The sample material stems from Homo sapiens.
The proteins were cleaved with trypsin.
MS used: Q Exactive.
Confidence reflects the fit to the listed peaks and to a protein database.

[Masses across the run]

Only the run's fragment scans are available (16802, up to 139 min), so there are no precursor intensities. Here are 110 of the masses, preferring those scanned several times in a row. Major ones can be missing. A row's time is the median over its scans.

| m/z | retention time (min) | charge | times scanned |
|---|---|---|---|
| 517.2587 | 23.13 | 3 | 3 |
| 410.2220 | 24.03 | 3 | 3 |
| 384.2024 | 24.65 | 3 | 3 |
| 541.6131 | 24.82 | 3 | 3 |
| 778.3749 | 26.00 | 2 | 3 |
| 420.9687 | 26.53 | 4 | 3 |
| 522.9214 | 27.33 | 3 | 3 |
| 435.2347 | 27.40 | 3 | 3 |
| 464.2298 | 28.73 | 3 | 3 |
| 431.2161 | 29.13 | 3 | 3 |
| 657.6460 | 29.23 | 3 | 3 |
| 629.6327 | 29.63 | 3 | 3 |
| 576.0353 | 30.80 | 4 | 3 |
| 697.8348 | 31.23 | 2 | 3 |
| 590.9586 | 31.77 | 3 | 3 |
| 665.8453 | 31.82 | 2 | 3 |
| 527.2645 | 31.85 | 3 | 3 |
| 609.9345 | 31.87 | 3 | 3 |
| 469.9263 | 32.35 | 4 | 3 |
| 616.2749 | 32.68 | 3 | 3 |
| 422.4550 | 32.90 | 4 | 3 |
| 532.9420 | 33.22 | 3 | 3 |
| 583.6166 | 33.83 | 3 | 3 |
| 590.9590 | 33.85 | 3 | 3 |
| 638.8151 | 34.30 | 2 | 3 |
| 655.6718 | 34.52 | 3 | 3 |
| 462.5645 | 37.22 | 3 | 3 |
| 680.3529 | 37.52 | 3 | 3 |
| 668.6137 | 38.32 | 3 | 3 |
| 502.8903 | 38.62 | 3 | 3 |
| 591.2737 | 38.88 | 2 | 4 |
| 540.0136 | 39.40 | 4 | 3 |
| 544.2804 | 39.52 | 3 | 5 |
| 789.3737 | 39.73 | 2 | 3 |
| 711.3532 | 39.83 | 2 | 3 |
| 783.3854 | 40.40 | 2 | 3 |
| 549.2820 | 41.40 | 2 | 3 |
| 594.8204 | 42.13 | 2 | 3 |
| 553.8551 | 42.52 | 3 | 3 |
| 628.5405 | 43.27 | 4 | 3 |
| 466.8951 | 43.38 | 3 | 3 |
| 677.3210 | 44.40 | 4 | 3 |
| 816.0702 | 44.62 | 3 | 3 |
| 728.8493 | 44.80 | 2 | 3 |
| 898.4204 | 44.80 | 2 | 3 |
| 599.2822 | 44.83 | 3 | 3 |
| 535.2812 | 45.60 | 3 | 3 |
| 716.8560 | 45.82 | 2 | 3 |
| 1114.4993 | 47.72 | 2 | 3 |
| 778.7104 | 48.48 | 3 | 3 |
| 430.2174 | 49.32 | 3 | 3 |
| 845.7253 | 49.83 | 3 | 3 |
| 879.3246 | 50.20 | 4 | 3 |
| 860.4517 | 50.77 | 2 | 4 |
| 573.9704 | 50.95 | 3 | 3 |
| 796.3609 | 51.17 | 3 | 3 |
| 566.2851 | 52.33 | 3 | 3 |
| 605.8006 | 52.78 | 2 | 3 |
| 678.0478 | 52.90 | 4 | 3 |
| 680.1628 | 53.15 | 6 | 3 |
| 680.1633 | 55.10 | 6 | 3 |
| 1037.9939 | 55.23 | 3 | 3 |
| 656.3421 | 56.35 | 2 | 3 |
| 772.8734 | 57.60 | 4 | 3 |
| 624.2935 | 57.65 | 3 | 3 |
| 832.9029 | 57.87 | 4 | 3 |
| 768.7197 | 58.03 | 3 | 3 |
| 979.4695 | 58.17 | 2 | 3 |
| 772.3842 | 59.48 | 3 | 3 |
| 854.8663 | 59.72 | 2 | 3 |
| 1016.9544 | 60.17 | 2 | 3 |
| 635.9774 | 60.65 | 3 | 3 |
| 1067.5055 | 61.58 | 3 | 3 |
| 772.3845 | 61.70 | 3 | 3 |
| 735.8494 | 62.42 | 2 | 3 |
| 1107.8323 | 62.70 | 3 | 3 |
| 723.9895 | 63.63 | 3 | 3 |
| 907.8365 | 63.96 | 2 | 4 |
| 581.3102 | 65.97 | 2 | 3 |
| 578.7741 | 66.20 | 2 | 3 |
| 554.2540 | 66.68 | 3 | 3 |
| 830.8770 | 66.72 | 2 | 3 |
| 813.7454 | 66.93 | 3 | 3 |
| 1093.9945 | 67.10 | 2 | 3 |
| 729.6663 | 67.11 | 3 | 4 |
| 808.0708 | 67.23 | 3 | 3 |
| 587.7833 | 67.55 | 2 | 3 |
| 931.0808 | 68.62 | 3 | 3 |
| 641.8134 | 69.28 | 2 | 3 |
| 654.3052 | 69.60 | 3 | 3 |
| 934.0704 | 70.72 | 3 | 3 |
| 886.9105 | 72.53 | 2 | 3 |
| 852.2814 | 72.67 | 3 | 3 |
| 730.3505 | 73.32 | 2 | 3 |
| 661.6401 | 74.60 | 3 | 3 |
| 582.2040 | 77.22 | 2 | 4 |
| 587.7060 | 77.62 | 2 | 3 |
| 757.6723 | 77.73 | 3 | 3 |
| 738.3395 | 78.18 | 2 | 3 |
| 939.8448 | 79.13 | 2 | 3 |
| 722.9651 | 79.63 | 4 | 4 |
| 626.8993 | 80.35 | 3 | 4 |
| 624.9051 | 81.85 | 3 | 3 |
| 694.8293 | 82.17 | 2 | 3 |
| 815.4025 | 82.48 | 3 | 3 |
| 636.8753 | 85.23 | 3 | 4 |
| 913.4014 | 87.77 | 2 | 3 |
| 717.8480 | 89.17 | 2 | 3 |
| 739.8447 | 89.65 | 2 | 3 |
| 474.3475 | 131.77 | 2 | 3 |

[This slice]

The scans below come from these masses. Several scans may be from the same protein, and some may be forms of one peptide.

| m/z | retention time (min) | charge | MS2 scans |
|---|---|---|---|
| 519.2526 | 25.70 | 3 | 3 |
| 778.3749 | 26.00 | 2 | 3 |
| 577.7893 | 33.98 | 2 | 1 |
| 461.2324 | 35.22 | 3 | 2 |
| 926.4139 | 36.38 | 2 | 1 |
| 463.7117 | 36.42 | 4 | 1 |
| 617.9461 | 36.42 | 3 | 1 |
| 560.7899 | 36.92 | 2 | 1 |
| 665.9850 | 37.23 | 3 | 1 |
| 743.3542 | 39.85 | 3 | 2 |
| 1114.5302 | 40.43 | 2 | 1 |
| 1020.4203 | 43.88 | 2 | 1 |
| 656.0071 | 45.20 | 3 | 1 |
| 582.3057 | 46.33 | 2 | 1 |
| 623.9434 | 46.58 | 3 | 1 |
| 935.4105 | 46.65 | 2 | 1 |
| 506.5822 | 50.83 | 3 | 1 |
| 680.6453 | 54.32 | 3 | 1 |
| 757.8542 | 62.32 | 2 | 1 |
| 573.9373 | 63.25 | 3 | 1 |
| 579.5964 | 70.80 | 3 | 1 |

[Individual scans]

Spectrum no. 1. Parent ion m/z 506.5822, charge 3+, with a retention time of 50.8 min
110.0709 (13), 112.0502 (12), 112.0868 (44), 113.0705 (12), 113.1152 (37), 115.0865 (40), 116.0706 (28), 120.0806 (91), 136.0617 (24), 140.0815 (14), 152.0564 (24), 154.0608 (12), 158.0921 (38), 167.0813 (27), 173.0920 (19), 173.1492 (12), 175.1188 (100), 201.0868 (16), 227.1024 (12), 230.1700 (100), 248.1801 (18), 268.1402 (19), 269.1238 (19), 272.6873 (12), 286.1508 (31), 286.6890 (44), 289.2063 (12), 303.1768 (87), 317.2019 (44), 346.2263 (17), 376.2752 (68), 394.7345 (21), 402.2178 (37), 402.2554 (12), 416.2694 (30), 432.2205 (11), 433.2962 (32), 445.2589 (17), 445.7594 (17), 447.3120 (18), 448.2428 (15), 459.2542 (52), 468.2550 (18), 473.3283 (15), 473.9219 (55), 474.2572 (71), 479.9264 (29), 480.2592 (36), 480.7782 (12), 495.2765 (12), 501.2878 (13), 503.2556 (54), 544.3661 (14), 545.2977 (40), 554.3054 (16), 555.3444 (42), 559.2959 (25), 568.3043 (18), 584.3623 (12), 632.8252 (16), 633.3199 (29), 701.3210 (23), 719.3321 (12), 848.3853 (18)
Annotation: 175.12 = y1+, 303.18 = y2+, 432.22 = y3+, 503.26 = y4+, 317.20 = b1+, 416.27 = b2+, 286.69 = b3++, 158.09 = y1-NH3+, 286.15 = y2-NH3+, 701.32 = y6-H3PO4+, 848.39 = y7-H3PO4+, 555.34 = b3-NH3+, 394.73 = b5-H3PO4++, 459.25 = b6-H3PO4++, 559.30 = b8-H3PO4++, 289.21 = a1+, 473.92 = p-H3PO4+++, 173.09 = int(EA-CO), 201.09 = int(EA), 112.09 = R-NH3 immonium, 120.08 = F immonium, 230.17 = tag ion, 474.26 = p-H3PO4+++ isotope
ID: [TMT6plex]-SVRFS[Phospho]EAEQR
Match probability: 99%

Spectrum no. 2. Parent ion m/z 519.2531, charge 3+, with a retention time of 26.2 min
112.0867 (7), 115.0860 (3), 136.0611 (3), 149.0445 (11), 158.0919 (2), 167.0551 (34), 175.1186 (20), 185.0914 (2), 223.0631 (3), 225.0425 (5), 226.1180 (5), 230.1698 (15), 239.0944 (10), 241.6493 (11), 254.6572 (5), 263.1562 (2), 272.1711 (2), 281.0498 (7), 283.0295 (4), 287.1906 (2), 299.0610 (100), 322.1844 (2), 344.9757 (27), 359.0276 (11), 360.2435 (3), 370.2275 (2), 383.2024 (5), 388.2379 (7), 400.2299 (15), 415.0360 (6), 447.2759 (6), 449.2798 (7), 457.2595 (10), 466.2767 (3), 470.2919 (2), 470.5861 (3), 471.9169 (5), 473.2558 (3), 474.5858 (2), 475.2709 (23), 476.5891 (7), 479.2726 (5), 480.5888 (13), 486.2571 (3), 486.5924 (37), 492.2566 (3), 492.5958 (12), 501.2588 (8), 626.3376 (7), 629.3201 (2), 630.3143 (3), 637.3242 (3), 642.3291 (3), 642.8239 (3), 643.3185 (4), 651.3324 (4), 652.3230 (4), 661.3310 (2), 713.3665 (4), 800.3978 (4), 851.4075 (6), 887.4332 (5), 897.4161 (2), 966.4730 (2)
Annotation: 175.12 = y1+, 400.23 = y3+, 322.18 = y5++, 501.26 = y9++, 287.19 = b1+, 388.24 = b2+, 158.09 = y1-NH3+, 383.20 = y3-NH3+, 626.34 = y5-NH3+, 713.37 = y6-NH3+, 800.40 = y7-NH3+, 887.43 = y8-NH3+, 492.26 = y9-H2O++, 370.23 = b2-H2O+, 457.26 = b3-H3PO4+, 642.33 = b11-H3PO4++, 360.24 = a2+, 486.59 = p-H3PO4+++, 112.09 = R-NH3 immonium, 230.17 = tag ion
ID: [TMT6plex]-GTS[Phospho]PSSSSRPQR
Match probability: 80%
Runners-up: [TMT6plex]-GTSPS[Phospho]SSSRPQR, probability 15%
Too few site-determining ions to place the modification firmly.

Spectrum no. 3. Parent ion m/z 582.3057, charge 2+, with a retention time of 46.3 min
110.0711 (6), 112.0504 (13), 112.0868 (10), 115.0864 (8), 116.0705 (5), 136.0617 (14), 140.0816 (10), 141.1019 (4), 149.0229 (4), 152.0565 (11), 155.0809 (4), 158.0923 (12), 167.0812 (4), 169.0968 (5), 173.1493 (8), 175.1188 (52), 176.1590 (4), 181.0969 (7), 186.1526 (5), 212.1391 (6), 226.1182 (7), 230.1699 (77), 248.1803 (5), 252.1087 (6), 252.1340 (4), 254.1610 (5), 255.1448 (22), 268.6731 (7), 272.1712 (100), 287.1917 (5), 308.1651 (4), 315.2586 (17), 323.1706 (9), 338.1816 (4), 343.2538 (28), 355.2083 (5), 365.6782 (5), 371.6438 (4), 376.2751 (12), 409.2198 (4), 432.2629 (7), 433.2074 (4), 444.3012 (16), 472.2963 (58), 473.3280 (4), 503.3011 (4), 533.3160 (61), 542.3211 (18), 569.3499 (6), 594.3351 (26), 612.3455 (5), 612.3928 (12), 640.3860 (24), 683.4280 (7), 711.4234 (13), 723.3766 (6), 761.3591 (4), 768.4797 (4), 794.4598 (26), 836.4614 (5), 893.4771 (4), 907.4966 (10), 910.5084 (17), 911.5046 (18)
Annotation: 175.12 = y1+, 272.17 = y2+, 343.25 = b1+, 472.30 = b2+, 569.35 = b3+, 640.39 = b4+, 711.42 = b5+, 158.09 = y1-NH3+, 254.16 = y2-H2O+, 255.14 = y2-NH3+, 355.21 = y3-H3PO4+, 594.34 = y6-H3PO4+, 723.38 = y7-H3PO4+, 794.46 = b6-H3PO4+, 315.26 = a1+, 444.30 = a2+, 612.39 = a4+, 683.43 = a5+, 533.32 = p-H3PO4++, 141.10 = int(PA-CO), 169.10 = int(PA), 112.09 = R-NH3 immonium, 230.17 = tag ion
ID: [TMT6plex]-LEPAAT[Phospho]PR
Match probability: 99%

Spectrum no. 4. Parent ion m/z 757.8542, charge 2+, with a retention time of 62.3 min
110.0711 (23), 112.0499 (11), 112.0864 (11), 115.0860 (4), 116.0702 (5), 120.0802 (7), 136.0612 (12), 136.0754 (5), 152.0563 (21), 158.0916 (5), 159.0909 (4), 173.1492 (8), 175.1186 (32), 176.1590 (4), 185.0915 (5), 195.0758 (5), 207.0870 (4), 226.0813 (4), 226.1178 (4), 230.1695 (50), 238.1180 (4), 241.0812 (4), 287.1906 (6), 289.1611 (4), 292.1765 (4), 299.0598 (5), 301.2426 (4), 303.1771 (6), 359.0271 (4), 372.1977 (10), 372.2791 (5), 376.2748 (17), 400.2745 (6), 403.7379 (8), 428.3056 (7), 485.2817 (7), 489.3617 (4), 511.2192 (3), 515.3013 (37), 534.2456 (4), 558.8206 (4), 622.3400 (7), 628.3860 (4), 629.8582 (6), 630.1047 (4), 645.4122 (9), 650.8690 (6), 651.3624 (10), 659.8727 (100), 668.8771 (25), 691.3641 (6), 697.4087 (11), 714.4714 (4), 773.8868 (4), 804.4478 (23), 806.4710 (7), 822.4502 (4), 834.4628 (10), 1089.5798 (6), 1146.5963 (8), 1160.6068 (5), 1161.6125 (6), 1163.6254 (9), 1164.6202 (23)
Annotation: 175.12 = y1+, 303.18 = y2+, 287.19 = b1+, 400.27 = b2+, 515.30 = b3+, 628.39 = b4+, 158.09 = y1-NH3+, 372.20 = y3-H3PO4+, 485.28 = y4-H3PO4+, 622.34 = y5-H3PO4+, 697.41 = b5-H3PO4+, 834.46 = b6-H3PO4+, 372.28 = a2+, 110.07 = H immonium, 112.09 = R-NH3 immonium, 230.17 = tag ion
ID: [TMT6plex]-GLDIS[Phospho]HIS[Phospho]QR
Match probability: 99%

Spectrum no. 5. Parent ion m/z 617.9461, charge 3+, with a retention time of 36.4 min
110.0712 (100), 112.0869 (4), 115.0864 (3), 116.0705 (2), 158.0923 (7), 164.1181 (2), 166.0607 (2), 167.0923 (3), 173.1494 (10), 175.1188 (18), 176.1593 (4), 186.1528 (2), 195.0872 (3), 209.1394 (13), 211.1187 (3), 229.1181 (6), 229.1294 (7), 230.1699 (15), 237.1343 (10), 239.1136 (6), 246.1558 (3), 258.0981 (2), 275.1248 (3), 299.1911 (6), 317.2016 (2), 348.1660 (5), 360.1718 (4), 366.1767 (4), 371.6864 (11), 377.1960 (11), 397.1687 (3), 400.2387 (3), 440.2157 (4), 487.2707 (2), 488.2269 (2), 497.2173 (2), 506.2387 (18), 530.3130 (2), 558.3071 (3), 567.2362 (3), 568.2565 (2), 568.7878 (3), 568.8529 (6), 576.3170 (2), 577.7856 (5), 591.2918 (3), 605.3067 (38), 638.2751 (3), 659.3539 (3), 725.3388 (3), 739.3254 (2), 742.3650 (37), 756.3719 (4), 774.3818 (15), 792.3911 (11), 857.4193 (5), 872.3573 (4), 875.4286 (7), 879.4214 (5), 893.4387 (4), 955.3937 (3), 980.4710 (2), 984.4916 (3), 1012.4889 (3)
Annotation: 175.12 = y1+, 246.16 = y2+, 377.20 = y3+, 506.24 = y4+, 605.31 = y5+, 742.37 = y6+, 371.69 = y6++, 879.42 = y7+, 440.22 = y7++, 980.47 = y8+, 397.17 = b1+, 872.36 = b6+, 158.09 = y1-NH3+, 229.13 = y2-NH3+, 360.17 = y3-NH3+, 488.23 = y4-H2O+, 725.34 = y6-NH3+, 400.24 = b2-H3PO4+, 487.27 = b3-H3PO4+, 567.24 = b3-H2O+, 558.31 = b4-H3PO4+, 638.28 = b4-H2O+, 659.35 = b5-H3PO4+, 739.33 = b5-H2O+, 774.38 = b6-H3PO4+, 875.43 = b7-H3PO4+, 955.39 = b7-H2O+, 1012.49 = b8-H3PO4+, 209.14 = int(HV-CO), 211.12 = int(TH-CO), 229.12 = int(VE), 237.13 = int(HV), 239.11 = int(TH), 275.12 = int(HH), 348.17 = int(HVE-H2O), 366.18 = int(HVE), 497.22 = int(HVEM), 110.07 = H immonium, 112.09 = R-NH3 immonium, 230.17 = tag ion
ID: [TMT6plex]-S[Phospho]TSATDTHHVEMAR
Match probability: 70%
Runners-up: [TMT6plex]-ST[Phospho]SATDTHHVEMAR, probability 20%
Too few site-determining ions to place the modification firmly.

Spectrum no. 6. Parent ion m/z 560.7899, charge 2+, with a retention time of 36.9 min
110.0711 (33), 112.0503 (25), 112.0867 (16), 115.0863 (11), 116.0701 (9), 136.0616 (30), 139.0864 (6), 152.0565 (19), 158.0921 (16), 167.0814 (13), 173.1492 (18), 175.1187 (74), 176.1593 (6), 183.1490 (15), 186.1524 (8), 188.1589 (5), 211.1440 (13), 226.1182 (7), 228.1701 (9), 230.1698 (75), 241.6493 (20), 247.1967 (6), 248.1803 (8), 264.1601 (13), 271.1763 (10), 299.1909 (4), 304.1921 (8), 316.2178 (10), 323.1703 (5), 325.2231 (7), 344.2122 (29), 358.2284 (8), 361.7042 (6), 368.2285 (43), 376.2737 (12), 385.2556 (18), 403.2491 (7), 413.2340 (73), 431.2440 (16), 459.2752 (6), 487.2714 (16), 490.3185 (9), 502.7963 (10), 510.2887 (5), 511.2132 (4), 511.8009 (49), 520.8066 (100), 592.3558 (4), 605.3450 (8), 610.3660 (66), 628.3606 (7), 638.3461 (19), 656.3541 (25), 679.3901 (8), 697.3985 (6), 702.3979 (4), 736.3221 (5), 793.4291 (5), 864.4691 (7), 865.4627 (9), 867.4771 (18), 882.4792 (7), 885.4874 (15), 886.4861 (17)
Annotation: 175.12 = y1+, 385.26 = y3+, 610.37 = y5+, 344.21 = b1+, 511.21 = b2+, 736.32 = b4+, 158.09 = y1-NH3+, 271.18 = y2-NH3+, 368.23 = y3-NH3+, 679.39 = y6-H3PO4+, 413.23 = b2-H3PO4+, 510.29 = b3-H3PO4+, 638.35 = b4-H3PO4+, 316.22 = a1+, 511.80 = p-H3PO4++, 323.17 = int(PQP), 112.09 = R-NH3 immonium, 230.17 = tag ion
ID: [TMT6plex]-NS[Phospho]PQPLR
Match probability: 99%

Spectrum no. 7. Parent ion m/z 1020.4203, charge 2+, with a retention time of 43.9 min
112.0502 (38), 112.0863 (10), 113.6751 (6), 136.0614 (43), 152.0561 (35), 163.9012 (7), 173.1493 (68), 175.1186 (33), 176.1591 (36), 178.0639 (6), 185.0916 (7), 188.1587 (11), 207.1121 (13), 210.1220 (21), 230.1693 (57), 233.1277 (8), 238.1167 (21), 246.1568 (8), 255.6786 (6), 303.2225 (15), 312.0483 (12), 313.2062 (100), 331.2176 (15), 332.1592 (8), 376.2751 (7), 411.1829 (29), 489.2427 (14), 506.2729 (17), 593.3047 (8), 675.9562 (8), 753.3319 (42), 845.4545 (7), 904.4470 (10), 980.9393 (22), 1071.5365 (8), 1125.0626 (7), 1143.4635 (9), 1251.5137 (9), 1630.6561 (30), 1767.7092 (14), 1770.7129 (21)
Annotation: 175.12 = y1+, 246.16 = y2+, 506.27 = y4+, 593.30 = y5+, 753.33 = y6+, 1143.46 = y10+, 411.18 = b1+, 489.24 = y4-NH3+, 112.09 = R-NH3 immonium, 230.17 = tag ion
ID: [TMT6plex]-T[Phospho]PTC[Carbamidomethyl]QSSTDC[Carbamidomethyl]SPYAR
Match probability: 85%
Runners-up: [TMT6plex]-TPT[Phospho]C[Carbamidomethyl]QSSTDC[Carbamidomethyl]SPYAR, probability 10%
Too few site-determining ions to place the modification firmly.

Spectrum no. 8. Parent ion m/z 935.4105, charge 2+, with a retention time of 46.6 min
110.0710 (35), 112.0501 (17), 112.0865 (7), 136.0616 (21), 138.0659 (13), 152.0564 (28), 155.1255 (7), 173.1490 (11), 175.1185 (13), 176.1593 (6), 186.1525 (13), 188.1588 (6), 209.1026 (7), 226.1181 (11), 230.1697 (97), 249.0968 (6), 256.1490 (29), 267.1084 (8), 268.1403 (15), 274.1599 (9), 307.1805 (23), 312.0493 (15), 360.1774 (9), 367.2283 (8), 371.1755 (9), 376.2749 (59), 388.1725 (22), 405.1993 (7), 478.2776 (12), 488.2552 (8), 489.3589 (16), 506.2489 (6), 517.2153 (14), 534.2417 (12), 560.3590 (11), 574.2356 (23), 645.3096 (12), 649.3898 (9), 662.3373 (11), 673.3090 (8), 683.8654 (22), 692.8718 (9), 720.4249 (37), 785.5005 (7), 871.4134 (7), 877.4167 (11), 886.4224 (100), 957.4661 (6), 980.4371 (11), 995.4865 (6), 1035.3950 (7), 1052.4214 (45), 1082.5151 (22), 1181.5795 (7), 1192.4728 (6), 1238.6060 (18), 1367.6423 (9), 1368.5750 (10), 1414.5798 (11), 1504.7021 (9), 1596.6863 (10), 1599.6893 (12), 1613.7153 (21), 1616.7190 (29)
Annotation: 376.27 = y1+, 489.36 = y2+, 649.39 = y3+, 720.42 = y4+, 995.49 = y6+, 1082.52 = y7+, 1181.58 = y8+, 1238.61 = y9+, 1367.64 = y10+, 1504.70 = y11+, 268.14 = b2-H3PO4+, 405.20 = b3-H3PO4+, 534.24 = b4-H3PO4+, 1052.42 = b9-H3PO4+, 886.42 = p-H3PO4++, 110.07 = H immonium, 112.09 = R-NH3 immonium, 230.17 = tag ion
ID: [Acetyl]-S[Phospho]RHEGVSC[Carbamidomethyl]DAC[Carbamidomethyl]LK[TMT6plex]
Match probability: 99%

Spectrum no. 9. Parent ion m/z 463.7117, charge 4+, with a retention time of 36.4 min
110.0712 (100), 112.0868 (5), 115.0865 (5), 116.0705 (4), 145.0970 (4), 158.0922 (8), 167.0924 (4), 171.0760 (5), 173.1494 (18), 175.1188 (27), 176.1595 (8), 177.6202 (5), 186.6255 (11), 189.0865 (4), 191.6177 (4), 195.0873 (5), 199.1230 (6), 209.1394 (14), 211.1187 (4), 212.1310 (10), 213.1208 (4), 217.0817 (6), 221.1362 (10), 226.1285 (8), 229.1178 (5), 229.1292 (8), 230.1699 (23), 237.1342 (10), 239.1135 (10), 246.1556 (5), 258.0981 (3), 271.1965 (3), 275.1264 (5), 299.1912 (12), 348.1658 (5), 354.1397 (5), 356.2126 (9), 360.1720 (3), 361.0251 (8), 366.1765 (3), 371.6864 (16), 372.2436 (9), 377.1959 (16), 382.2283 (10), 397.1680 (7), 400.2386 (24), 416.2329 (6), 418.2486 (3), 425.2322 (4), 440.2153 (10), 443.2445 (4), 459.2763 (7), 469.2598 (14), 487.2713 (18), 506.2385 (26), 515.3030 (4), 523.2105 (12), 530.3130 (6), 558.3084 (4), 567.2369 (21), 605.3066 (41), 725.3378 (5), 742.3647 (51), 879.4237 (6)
Annotation: 175.12 = y1+, 246.16 = y2+, 377.20 = y3+, 506.24 = y4+, 605.31 = y5+, 742.36 = y6+, 371.69 = y6++, 879.42 = y7+, 440.22 = y7++, 397.17 = b1+, 158.09 = y1-NH3+, 229.13 = y2-NH3+, 360.17 = y3-NH3+, 725.34 = y6-NH3+, 400.24 = b2-H3PO4+, 487.27 = b3-H3PO4+, 567.24 = b3-H2O+, 558.31 = b4-H3PO4+, 171.08 = int(TS-H2O), 189.09 = int(TS), 209.14 = int(HV-CO), 211.12 = int(TH-CO), 217.08 = int(TD), 229.12 = int(VE), 237.13 = int(HV), 239.11 = int(TH), 275.13 = int(HH), 348.17 = int(HVE-H2O), 354.14 = int(DTH), 366.18 = int(HVE), 110.07 = H immonium, 112.09 = R-NH3 immonium, 230.17 = tag ion
ID: [TMT6plex]-S[Phospho]TSATDTHHVEMAR
Match probability: 90%
Runners-up: [TMT6plex]-STS[Phospho]ATDTHHVEMAR, probability 5%
Too few site-determining ions to place the modification firmly.

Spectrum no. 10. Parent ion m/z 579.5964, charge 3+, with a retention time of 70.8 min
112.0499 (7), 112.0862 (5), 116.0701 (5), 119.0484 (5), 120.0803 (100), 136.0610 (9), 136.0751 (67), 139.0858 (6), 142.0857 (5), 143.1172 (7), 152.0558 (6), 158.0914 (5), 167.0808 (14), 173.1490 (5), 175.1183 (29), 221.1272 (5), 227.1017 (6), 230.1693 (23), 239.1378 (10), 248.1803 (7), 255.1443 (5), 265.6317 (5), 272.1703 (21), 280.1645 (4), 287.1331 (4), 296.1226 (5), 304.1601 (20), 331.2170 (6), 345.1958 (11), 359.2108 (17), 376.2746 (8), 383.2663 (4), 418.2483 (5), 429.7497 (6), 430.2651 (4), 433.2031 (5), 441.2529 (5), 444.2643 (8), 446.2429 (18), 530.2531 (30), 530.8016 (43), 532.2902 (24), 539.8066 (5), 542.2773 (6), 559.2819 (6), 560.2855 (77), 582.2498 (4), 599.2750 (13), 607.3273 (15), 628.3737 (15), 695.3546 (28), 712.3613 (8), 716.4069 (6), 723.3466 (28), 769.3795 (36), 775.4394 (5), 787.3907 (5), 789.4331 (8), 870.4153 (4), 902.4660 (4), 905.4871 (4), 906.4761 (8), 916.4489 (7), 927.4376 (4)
Annotation: 175.12 = y1+, 304.16 = y2+, 433.20 = y3+, 530.25 = y4+, 265.63 = y4++, 359.21 = b1+, 446.24 = b2+, 560.29 = b3+, 723.35 = b4+, 870.42 = b5+, 927.44 = b6+, 158.09 = y1-NH3+, 287.13 = y2-NH3+, 599.28 = y5-H3PO4+, 712.36 = y6-H3PO4+, 769.38 = y7-H3PO4+, 916.45 = y8-H3PO4+, 542.28 = b3-H2O+, 331.22 = a1+, 418.25 = a2+, 532.29 = a3+, 695.35 = a4+, 227.10 = int(PE), 112.09 = R-NH3 immonium, 120.08 = F immonium, 136.08 = Y immonium, 230.17 = tag ion
ID: [TMT6plex]-ESNYFGLS[Phospho]PEER
Match probability: 99%

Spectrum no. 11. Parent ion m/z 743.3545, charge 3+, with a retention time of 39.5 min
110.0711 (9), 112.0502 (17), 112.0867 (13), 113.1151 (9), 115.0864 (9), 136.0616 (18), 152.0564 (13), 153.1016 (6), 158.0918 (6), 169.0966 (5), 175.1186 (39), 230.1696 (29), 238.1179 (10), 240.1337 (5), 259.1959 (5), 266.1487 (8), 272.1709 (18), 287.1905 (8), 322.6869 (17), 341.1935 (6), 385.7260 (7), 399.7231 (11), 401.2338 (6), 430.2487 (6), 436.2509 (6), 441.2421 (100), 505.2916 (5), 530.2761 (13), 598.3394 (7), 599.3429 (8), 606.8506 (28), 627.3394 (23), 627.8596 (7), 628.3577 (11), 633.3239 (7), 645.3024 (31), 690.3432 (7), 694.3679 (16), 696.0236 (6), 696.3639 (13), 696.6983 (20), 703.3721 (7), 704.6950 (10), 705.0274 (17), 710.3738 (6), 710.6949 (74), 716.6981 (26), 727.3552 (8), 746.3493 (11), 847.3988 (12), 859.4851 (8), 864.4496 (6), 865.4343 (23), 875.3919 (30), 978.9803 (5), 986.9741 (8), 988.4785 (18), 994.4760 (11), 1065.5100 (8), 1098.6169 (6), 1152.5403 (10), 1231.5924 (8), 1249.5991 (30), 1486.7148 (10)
Annotation: 175.12 = y1+, 865.43 = y9+, 994.48 = y10+, 1065.51 = y11+, 1152.54 = y12+, 1249.60 = y13+, 287.19 = b1+, 401.23 = b2+, 322.69 = b4++, 399.72 = b6++, 158.09 = y1-NH3+, 1231.59 = y13-H2O+, 1486.71 = y16-H3PO4+, 627.34 = b4-NH3+, 441.24 = b7-H3PO4++, 633.32 = b11-H3PO4++, 690.34 = b13-H3PO4++, 259.20 = a1+, 710.69 = p-H3PO4+++, 341.19 = int(SRP), 112.09 = R-NH3 immonium, 230.17 = tag ion
ID: [TMT6plex]-GNSRPGT[Phospho]PSAEGGSTSSTLR
Match probability: 99%

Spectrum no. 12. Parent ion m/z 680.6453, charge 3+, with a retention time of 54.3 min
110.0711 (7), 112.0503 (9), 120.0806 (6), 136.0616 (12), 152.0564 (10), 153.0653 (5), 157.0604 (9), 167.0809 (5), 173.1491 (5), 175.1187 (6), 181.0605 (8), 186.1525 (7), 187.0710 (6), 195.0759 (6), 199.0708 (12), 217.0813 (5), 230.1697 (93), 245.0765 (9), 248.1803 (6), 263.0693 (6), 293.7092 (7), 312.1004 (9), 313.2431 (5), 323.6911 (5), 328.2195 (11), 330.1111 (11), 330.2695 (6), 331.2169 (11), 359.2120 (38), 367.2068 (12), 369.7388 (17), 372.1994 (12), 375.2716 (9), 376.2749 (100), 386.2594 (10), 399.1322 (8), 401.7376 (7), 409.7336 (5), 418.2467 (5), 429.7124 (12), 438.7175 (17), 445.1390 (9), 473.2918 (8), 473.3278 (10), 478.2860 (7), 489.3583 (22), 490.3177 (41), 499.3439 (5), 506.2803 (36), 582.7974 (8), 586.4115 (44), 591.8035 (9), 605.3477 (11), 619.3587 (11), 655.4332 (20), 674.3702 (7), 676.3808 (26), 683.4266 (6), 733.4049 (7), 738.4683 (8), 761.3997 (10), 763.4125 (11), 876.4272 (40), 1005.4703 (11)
Annotation: 376.27 = y1+, 490.32 = y2+, 619.36 = y3+, 676.38 = y4+, 763.41 = y5+, 359.21 = b1+, 506.28 = b2+, 605.35 = b3+, 473.29 = y2-NH3+, 674.37 = b4-H3PO4+, 761.40 = b5-H3PO4+, 876.43 = b6-H3PO4+, 1005.47 = b7-H3PO4+, 331.22 = a1+, 478.29 = a2+, 187.07 = int(GE), 199.07 = int(ES-H2O), 217.08 = int(ES), 245.08 = int(DE), 120.08 = F immonium, 230.17 = tag ion
ID: [TMT6plex]-EFVS[Phospho]SDESSSGENK[TMT6plex]
Match probability: 60%
Runners-up: [TMT6plex]-EFVSS[Phospho]DESSSGENK[TMT6plex], probability 40%
Too few site-determining ions to place the modification firmly.

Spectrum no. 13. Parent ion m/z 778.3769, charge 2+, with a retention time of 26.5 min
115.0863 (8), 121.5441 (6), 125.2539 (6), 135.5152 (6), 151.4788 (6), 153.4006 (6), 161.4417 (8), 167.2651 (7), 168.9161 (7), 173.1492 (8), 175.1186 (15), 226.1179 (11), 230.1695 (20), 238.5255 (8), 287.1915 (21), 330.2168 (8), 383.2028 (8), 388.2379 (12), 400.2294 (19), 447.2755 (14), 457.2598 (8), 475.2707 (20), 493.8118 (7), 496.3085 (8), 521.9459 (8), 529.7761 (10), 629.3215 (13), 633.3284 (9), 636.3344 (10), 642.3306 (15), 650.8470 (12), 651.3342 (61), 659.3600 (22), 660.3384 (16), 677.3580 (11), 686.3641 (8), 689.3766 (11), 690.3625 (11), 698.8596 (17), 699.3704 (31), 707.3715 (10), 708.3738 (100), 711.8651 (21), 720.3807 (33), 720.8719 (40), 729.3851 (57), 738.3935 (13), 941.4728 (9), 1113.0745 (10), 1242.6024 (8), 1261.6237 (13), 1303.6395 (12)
Annotation: 175.12 = y1+, 400.23 = y3+, 287.19 = b1+, 388.24 = b2+, 475.27 = b3+, 659.36 = b5+, 383.20 = y3-NH3+, 457.26 = b3-H2O+, 529.78 = b9-H3PO4++, 642.33 = b11-H3PO4++, 447.28 = a3+, 729.39 = p-H3PO4++, 230.17 = tag ion
ID: [TMT6plex]-GTSPSS[Phospho]SSRPQR
Match probability: 30%
Runners-up: [TMT6plex]-GTSPSSS[Phospho]SRPQR, probability 30%; [TMT6plex]-GTSPSSSS[Phospho]RPQR, probability 30%; [TMT6plex]-GTSPS[Phospho]SSSRPQR, probability 5%
Too few site-determining ions to place the modification firmly.

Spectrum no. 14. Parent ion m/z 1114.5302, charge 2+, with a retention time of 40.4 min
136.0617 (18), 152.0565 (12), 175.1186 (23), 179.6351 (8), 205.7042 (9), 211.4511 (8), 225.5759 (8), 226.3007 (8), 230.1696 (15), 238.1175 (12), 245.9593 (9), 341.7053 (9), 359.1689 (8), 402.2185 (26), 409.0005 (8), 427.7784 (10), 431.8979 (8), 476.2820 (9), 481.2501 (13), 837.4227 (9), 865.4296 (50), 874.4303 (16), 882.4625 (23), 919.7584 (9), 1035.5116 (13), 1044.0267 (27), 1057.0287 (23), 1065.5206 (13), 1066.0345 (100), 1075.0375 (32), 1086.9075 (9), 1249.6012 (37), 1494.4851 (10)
The same neutral mass as scan 11, in a different charge state. Recurring here: that scan's y1+, y9+, y11+ and y13+.
Annotation: 175.12 = y1+, 476.28 = y4+, 865.43 = y9+, 1065.52 = y11+, 1249.60 = y13+, 230.17 = tag ion
ID: [TMT6plex]-GNSRPGT[Phospho]PSAEGGSTSSTLR
Match probability: 75%
Runners-up: [TMT6plex]-GNS[Phospho]RPGTPSAEGGSTSSTLR, probability 10%
Too few site-determining ions to place the modification firmly.

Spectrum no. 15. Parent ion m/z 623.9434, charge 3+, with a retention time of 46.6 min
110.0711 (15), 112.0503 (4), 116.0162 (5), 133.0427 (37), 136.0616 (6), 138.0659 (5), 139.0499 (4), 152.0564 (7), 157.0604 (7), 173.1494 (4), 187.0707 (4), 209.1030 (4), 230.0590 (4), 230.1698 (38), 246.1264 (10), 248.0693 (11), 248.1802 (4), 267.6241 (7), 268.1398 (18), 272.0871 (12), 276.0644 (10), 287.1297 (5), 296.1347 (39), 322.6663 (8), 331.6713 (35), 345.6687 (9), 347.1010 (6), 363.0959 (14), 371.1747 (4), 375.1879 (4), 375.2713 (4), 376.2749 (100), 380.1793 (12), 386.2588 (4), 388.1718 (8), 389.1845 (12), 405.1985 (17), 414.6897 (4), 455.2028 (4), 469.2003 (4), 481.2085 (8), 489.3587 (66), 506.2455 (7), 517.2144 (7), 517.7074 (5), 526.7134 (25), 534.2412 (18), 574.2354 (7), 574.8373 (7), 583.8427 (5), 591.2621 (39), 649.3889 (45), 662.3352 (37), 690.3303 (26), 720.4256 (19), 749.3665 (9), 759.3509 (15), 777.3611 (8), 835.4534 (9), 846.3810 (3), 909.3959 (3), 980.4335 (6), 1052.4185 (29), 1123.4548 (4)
Same neutral mass as scan 8, at another charge and at about the same time. Recurring here: that scan's y1+, y2+, y3+ and y4+.
Annotation: 376.27 = y1+, 489.36 = y2+, 649.39 = y3+, 720.43 = y4+, 835.45 = y5+, 268.14 = b2-H3PO4+, 405.20 = b3-H3PO4+, 534.24 = b4-H3PO4+, 267.62 = b4-H3PO4++, 591.26 = b5-H3PO4+, 296.13 = b5-H3PO4++, 690.33 = b6-H3PO4+, 345.67 = b6-H3PO4++, 777.36 = b7-H3PO4+, 389.18 = b7-H3PO4++, 469.20 = b8-H3PO4++, 1052.42 = b9-H3PO4+, 526.71 = b9-H3PO4++, 1123.45 = b10-H3PO4+, 187.07 = int(EG), 230.06 = int(SC[Carbamidomethyl]-H2O), 248.07 = int(SC[Carbamidomethyl]), 276.06 = int(C[Carbamidomethyl]D), 347.10 = int(C[Carbamidomethyl]DA), 363.10 = int(SC[Carbamidomethyl]D), 110.07 = H immonium, 133.04 = C(cam) immonium, 230.17 = tag ion
ID: [Acetyl]-S[Phospho]RHEGVSC[Carbamidomethyl]DAC[Carbamidomethyl]LK[TMT6plex]
Match probability: 99%

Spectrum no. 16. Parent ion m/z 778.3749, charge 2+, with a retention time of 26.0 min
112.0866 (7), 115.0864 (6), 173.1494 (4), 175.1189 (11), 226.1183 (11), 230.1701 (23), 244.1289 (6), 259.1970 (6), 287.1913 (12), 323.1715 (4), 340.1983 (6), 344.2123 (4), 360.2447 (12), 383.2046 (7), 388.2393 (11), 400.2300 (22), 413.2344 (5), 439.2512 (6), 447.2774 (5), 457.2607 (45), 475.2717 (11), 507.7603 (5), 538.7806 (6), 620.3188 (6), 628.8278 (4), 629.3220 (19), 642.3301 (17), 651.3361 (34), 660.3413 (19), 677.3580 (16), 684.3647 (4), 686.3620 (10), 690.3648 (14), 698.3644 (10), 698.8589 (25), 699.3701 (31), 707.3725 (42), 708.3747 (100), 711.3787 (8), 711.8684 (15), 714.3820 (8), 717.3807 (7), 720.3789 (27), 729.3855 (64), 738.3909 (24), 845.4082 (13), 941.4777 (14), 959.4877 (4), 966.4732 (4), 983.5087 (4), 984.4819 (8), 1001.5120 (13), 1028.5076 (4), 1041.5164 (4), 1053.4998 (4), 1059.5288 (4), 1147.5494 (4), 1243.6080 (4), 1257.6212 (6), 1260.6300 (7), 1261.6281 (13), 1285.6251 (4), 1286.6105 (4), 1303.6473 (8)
Annotation: 175.12 = y1+, 400.23 = y3+, 1001.51 = y9+, 287.19 = b1+, 388.24 = b2+, 383.20 = y3-NH3+, 983.51 = y9-H2O+, 984.48 = y9-NH3+, 457.26 = b3-H3PO4+, 642.33 = b11-H3PO4++, 259.20 = a1+, 360.24 = a2+, 729.39 = p-H3PO4++, 112.09 = R-NH3 immonium, 230.17 = tag ion
ID: [TMT6plex]-GTS[Phospho]PSSSSRPQR
Match probability: 80%

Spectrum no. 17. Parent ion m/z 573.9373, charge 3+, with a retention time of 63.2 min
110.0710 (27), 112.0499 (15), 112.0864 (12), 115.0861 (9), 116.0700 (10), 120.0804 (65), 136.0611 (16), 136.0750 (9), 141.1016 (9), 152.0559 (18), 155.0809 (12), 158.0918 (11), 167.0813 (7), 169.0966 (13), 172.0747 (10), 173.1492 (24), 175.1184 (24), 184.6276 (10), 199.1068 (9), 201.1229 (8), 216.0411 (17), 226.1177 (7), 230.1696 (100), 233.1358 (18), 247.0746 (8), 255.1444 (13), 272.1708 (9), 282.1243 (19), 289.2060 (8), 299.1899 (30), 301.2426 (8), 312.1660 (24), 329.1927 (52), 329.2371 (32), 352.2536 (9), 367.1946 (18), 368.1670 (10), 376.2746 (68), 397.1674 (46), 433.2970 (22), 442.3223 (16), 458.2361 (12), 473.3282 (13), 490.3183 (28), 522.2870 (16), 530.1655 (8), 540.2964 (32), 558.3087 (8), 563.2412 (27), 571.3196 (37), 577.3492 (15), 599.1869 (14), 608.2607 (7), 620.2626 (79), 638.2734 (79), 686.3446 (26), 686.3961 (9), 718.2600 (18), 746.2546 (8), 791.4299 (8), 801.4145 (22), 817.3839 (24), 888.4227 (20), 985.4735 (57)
Annotation: 175.12 = y1+, 272.17 = y2+, 329.19 = y3+, 458.24 = y4+, 571.32 = y5+, 686.34 = y6+, 817.38 = y7+, 888.42 = y8+, 985.47 = y9+, 397.17 = b1+, 638.27 = b4+, 158.09 = y1-NH3+, 255.14 = y2-NH3+, 312.17 = y3-NH3+, 563.24 = b3-H2O+, 540.30 = b4-H3PO4+, 620.26 = b4-H2O+, 141.10 = int(PA-CO), 155.08 = int(GP), 169.10 = int(PA), 247.07 = int(MD), 112.09 = R-NH3 immonium, 230.17 = tag ion
ID: [TMT6plex]-S[Phospho]PSGPPAMDLEGPR
Match probability: 99%

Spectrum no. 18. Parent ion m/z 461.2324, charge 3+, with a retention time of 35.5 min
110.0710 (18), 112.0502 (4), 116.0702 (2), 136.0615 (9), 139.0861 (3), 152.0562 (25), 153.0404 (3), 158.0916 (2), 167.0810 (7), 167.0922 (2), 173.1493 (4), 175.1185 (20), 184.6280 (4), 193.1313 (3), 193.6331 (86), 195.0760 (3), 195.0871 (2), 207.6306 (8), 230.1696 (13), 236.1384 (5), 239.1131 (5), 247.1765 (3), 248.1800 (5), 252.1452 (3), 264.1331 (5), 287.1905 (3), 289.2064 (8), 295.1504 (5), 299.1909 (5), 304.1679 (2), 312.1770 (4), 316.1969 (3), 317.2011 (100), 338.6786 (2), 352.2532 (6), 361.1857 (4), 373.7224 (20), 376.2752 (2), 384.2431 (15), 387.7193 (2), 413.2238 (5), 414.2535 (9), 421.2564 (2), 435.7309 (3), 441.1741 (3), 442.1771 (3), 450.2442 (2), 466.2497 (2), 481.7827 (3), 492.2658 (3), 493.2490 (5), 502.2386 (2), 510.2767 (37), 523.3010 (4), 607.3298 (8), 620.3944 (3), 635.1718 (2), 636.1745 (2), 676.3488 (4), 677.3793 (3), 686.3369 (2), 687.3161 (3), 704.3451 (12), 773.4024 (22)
Annotation: 175.12 = y1+, 312.18 = y2+, 413.22 = y3+, 510.28 = y4+, 607.33 = y5+, 304.17 = y5++, 317.20 = b1+, 414.25 = b2+, 158.09 = y1-NH3+, 295.15 = y2-NH3+, 492.27 = y4-H2O+, 493.25 = y4-NH3+, 676.35 = y6-H3PO4+, 338.68 = y6-H3PO4++, 773.40 = y7-H3PO4+, 435.73 = y8-H3PO4++, 677.38 = b5-H3PO4+, 289.21 = a1+, 239.11 = int(TH), 110.07 = H immonium, 230.17 = tag ion
ID: [TMT6plex]-SPPPS[Phospho]PPTHR
Match probability: 99%

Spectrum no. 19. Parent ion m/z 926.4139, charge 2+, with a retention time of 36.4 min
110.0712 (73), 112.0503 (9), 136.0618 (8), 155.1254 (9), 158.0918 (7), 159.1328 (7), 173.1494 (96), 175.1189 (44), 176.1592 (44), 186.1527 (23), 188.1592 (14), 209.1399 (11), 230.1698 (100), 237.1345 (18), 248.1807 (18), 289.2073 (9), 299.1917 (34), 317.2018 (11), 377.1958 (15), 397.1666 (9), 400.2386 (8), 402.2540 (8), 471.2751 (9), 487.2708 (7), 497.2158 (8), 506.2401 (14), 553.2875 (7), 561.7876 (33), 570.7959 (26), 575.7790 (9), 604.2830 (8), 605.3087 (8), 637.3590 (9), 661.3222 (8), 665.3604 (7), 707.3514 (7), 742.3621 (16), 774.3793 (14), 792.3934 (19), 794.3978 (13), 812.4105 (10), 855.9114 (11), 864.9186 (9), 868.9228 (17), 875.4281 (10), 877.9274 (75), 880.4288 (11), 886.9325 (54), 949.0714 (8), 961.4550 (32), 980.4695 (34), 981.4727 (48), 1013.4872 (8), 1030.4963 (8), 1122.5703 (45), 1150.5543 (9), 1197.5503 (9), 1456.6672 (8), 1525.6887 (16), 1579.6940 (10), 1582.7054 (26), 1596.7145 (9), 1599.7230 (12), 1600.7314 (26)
Same neutral mass as scan 9, in a different charge state and at about the same time. Shared peaks include scan 9's b1+, y1+, y3+, y4+, y5+ and y6+.
Annotation: 175.12 = y1+, 377.20 = y3+, 506.24 = y4+, 605.31 = y5+, 742.36 = y6+, 980.47 = y8+, 397.17 = b1+, 158.09 = y1-NH3+, 400.24 = b2-H3PO4+, 487.27 = b3-H3PO4+, 774.38 = b6-H3PO4+, 875.43 = b7-H3PO4+, 110.07 = H immonium, 230.17 = tag ion
ID: [TMT6plex]-S[Phospho]TSATDTHHVEMAR
Match probability: 65%
Runners-up: [TMT6plex]-ST[Phospho]SATDTHHVEMAR, probability 20%; [TMT6plex]-STS[Phospho]ATDTHHVEMAR, probability 10%
Too few site-determining ions to place the modification firmly.

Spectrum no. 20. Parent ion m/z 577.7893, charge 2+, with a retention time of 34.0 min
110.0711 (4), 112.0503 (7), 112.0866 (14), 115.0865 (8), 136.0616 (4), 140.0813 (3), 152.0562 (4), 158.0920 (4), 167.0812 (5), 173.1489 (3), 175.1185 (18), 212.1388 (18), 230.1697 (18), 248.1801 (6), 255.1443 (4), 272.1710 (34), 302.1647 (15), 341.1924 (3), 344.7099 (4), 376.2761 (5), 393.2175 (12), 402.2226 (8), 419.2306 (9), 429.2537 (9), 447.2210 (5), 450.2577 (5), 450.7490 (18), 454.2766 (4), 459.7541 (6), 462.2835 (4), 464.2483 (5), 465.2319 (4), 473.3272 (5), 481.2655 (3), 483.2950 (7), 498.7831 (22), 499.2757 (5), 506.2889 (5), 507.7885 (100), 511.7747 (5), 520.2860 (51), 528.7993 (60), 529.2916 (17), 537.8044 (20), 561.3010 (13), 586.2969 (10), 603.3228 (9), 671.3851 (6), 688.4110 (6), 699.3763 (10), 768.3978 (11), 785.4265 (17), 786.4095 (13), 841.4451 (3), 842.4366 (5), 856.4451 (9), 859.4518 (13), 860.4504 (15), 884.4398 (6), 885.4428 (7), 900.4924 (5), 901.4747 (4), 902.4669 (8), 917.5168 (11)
Annotation: 175.12 = y1+, 272.17 = y2+, 447.22 = b2+, 603.32 = b3+, 158.09 = y1-NH3+, 255.14 = y2-NH3+, 341.19 = y3-H3PO4+, 454.28 = y4-H3PO4+, 586.30 = b3-NH3+, 699.38 = b4-NH3+, 785.43 = b5-H3PO4+, 393.22 = b5-H3PO4++, 419.23 = a2+, 528.80 = p-H3PO4++, 112.09 = R-NH3 immonium, 230.17 = tag ion
ID: [TMT6plex]-GC[Carbamidomethyl]RLS[Phospho]PR
Match probability: 99%

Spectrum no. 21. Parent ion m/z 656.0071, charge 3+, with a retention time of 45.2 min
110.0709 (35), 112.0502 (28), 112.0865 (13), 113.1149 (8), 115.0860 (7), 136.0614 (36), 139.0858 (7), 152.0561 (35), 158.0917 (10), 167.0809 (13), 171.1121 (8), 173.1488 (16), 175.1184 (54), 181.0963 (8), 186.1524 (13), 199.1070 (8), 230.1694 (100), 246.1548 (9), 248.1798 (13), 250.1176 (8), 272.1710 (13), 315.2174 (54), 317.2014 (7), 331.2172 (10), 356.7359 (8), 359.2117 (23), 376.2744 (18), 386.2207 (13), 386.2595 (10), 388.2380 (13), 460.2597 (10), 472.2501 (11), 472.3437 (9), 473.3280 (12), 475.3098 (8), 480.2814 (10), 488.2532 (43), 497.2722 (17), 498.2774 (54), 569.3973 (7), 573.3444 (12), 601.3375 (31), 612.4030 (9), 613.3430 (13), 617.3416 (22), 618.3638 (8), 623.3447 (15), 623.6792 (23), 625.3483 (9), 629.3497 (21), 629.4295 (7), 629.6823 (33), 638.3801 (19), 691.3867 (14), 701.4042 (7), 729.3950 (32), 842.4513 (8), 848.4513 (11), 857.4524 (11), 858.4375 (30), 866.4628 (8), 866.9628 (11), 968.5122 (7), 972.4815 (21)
Annotation: 175.12 = y1+, 629.43 = y3+, 315.22 = y3++, 359.21 = b1+, 488.25 = b2+, 601.34 = b3+, 729.40 = b4+, 858.44 = b5+, 972.48 = b6+, 158.09 = y1-NH3+, 612.40 = y3-NH3+, 356.74 = y4-H3PO4++, 331.22 = a1+, 460.26 = a2+, 573.34 = a3+, 701.40 = a4+, 623.34 = p-H3PO4+++, 112.09 = R-NH3 immonium, 230.17 = tag ion, 623.68 = p-H3PO4+++ isotope
ID: [TMT6plex]-EELQENPST[Phospho]PK[TMT6plex]R
Match probability: 90%
Runners-up: [TMT6plex]-EELQENPS[Phospho]TPK[TMT6plex]R, probability 5%
Too few site-determining ions to place the modification firmly.

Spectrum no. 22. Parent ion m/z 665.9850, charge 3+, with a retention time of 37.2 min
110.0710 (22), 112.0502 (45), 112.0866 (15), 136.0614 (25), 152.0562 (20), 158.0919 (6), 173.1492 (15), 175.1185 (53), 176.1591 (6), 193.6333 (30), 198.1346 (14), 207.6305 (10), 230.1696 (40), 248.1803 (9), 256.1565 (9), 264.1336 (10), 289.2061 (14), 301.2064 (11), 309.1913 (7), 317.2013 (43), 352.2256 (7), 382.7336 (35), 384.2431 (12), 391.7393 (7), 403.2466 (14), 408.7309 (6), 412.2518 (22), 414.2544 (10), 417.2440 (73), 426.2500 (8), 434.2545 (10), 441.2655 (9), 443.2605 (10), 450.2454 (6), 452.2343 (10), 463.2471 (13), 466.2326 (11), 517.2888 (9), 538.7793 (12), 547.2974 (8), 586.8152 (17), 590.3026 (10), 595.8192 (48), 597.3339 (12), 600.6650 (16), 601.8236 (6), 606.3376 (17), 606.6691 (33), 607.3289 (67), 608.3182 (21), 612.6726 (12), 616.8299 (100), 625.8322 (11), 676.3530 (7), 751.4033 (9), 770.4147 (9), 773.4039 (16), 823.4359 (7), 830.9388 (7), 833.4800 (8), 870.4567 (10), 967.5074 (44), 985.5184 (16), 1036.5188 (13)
Against scan 18, the neutral mass is about 614.26 Da heavier. Recurring here: scan 18's b1+, b2+, y1+ and y5+.
Annotation: 175.12 = y1+, 607.33 = y5+, 317.20 = b1+, 414.25 = b2+, 382.73 = b5++, 466.23 = b6++, 158.09 = y1-NH3+, 590.30 = y5-NH3+, 676.35 = y6-H3PO4+, 773.40 = y7-H3PO4+, 870.46 = y8-H3PO4+, 967.51 = y9-H3PO4+, 833.48 = b6-H3PO4+, 417.24 = b6-H3PO4++, 289.21 = a1+, 110.07 = H immonium, 112.09 = R-NH3 immonium, 230.17 = tag ion
ID: [TMT6plex]-SPPPRS[Phospho]PPPS[Phospho]PPTHR
Match probability: 99%

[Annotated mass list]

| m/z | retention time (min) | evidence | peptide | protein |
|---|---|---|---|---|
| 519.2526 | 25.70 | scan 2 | [TMT6plex]-GTS[Phospho]PSSSSRPQR (site uncertain) | NUP93 |
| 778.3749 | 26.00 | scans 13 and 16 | [TMT6plex]-GTS[Phospho]PSSSSRPQR (uncertain) | NUP93, if the peptide is right |
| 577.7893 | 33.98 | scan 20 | [TMT6plex]-GC[Carbamidomethyl]RLS[Phospho]PR | CTPS1 |
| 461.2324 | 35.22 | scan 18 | [TMT6plex]-SPPPS[Phospho]PPTHR | POM121 |
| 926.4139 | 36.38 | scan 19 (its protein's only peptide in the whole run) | [TMT6plex]-S[Phospho]TSATDTHHVEMAR (site uncertain) | BCKDK (rests on one peptide) |
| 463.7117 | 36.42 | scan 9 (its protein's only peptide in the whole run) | [TMT6plex]-S[Phospho]TSATDTHHVEMAR (site uncertain) | BCKDK (rests on one peptide) |
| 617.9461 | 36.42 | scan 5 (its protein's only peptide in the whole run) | [TMT6plex]-S[Phospho]TSATDTHHVEMAR (site uncertain) | BCKDK (rests on one peptide) |
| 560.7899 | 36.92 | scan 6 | [TMT6plex]-NS[Phospho]PQPLR | TAOK2 |
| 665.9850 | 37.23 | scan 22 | [TMT6plex]-SPPPRS[Phospho]PPPS[Phospho]PPTHR | POM121 |
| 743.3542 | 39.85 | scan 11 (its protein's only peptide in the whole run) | [TMT6plex]-GNSRPGT[Phospho]PSAEGGSTSSTLR | GTF2F1 (rests on one peptide) |
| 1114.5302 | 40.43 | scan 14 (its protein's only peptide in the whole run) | [TMT6plex]-GNSRPGT[Phospho]PSAEGGSTSSTLR (site uncertain) | GTF2F1 (rests on one peptide) |
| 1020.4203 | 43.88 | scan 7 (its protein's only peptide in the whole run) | [TMT6plex]-T[Phospho]PTC[Carbamidomethyl]QSSTDC[Carbamidomethyl]SPYAR (site uncertain) | KIF20A (rests on one peptide) |
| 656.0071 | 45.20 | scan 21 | [TMT6plex]-EELQENPST[Phospho]PK[TMT6plex]R (site uncertain) | TAOK2 (or a close relative) |
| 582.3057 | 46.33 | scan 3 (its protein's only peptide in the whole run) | [TMT6plex]-LEPAAT[Phospho]PR | ZNF446 (rests on one peptide) |
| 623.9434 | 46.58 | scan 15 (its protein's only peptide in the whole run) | [Acetyl]-S[Phospho]RHEGVSC[Carbamidomethyl]DAC[Carbamidomethyl]LK[TMT6plex] | KCMF1 (rests on one peptide) |
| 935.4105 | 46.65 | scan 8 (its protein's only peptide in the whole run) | [Acetyl]-S[Phospho]RHEGVSC[Carbamidomethyl]DAC[Carbamidomethyl]LK[TMT6plex] | KCMF1 (rests on one peptide) |
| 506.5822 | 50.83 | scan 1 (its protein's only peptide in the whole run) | [TMT6plex]-SVRFS[Phospho]EAEQR | MCM7 (rests on one peptide) |
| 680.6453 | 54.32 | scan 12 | [TMT6plex]-EFVS[Phospho]SDESSSGENK[TMT6plex] (site uncertain) | SSRP1 |
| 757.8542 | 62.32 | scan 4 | [TMT6plex]-GLDIS[Phospho]HIS[Phospho]QR | NUP93 |
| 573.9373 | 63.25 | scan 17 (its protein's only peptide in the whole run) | [TMT6plex]-S[Phospho]PSGPPAMDLEGPR | APBA3 (rests on one peptide) |
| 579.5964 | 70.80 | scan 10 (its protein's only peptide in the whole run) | [TMT6plex]-ESNYFGLS[Phospho]PEER | OTUD4 (rests on one peptide) |

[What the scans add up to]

- Scans 2, 4 and 13: 2 peptides of Nuclear pore complex protein Nup93 (NUP93, Q8N1F7). These scans cover residues 68-77 and 765-776 of its 819 residues. Scan 16 may belong here too.
- Scans 6 and 21: 2 peptides of Isoform 2 of Serine/threonine-protein kinase TAO2 (TAOK2, Q9UL54-2). These scans cover residues 596-607 and 1001-1007 of its 1049 residues. 1 of the peptides could also come from a close relative.
- Scans 18 and 22: 2 peptides of Nuclear envelope pore membrane protein POM 121 (POM121, Q96HA1). These scans cover residues 179-193 of its 1249 residues.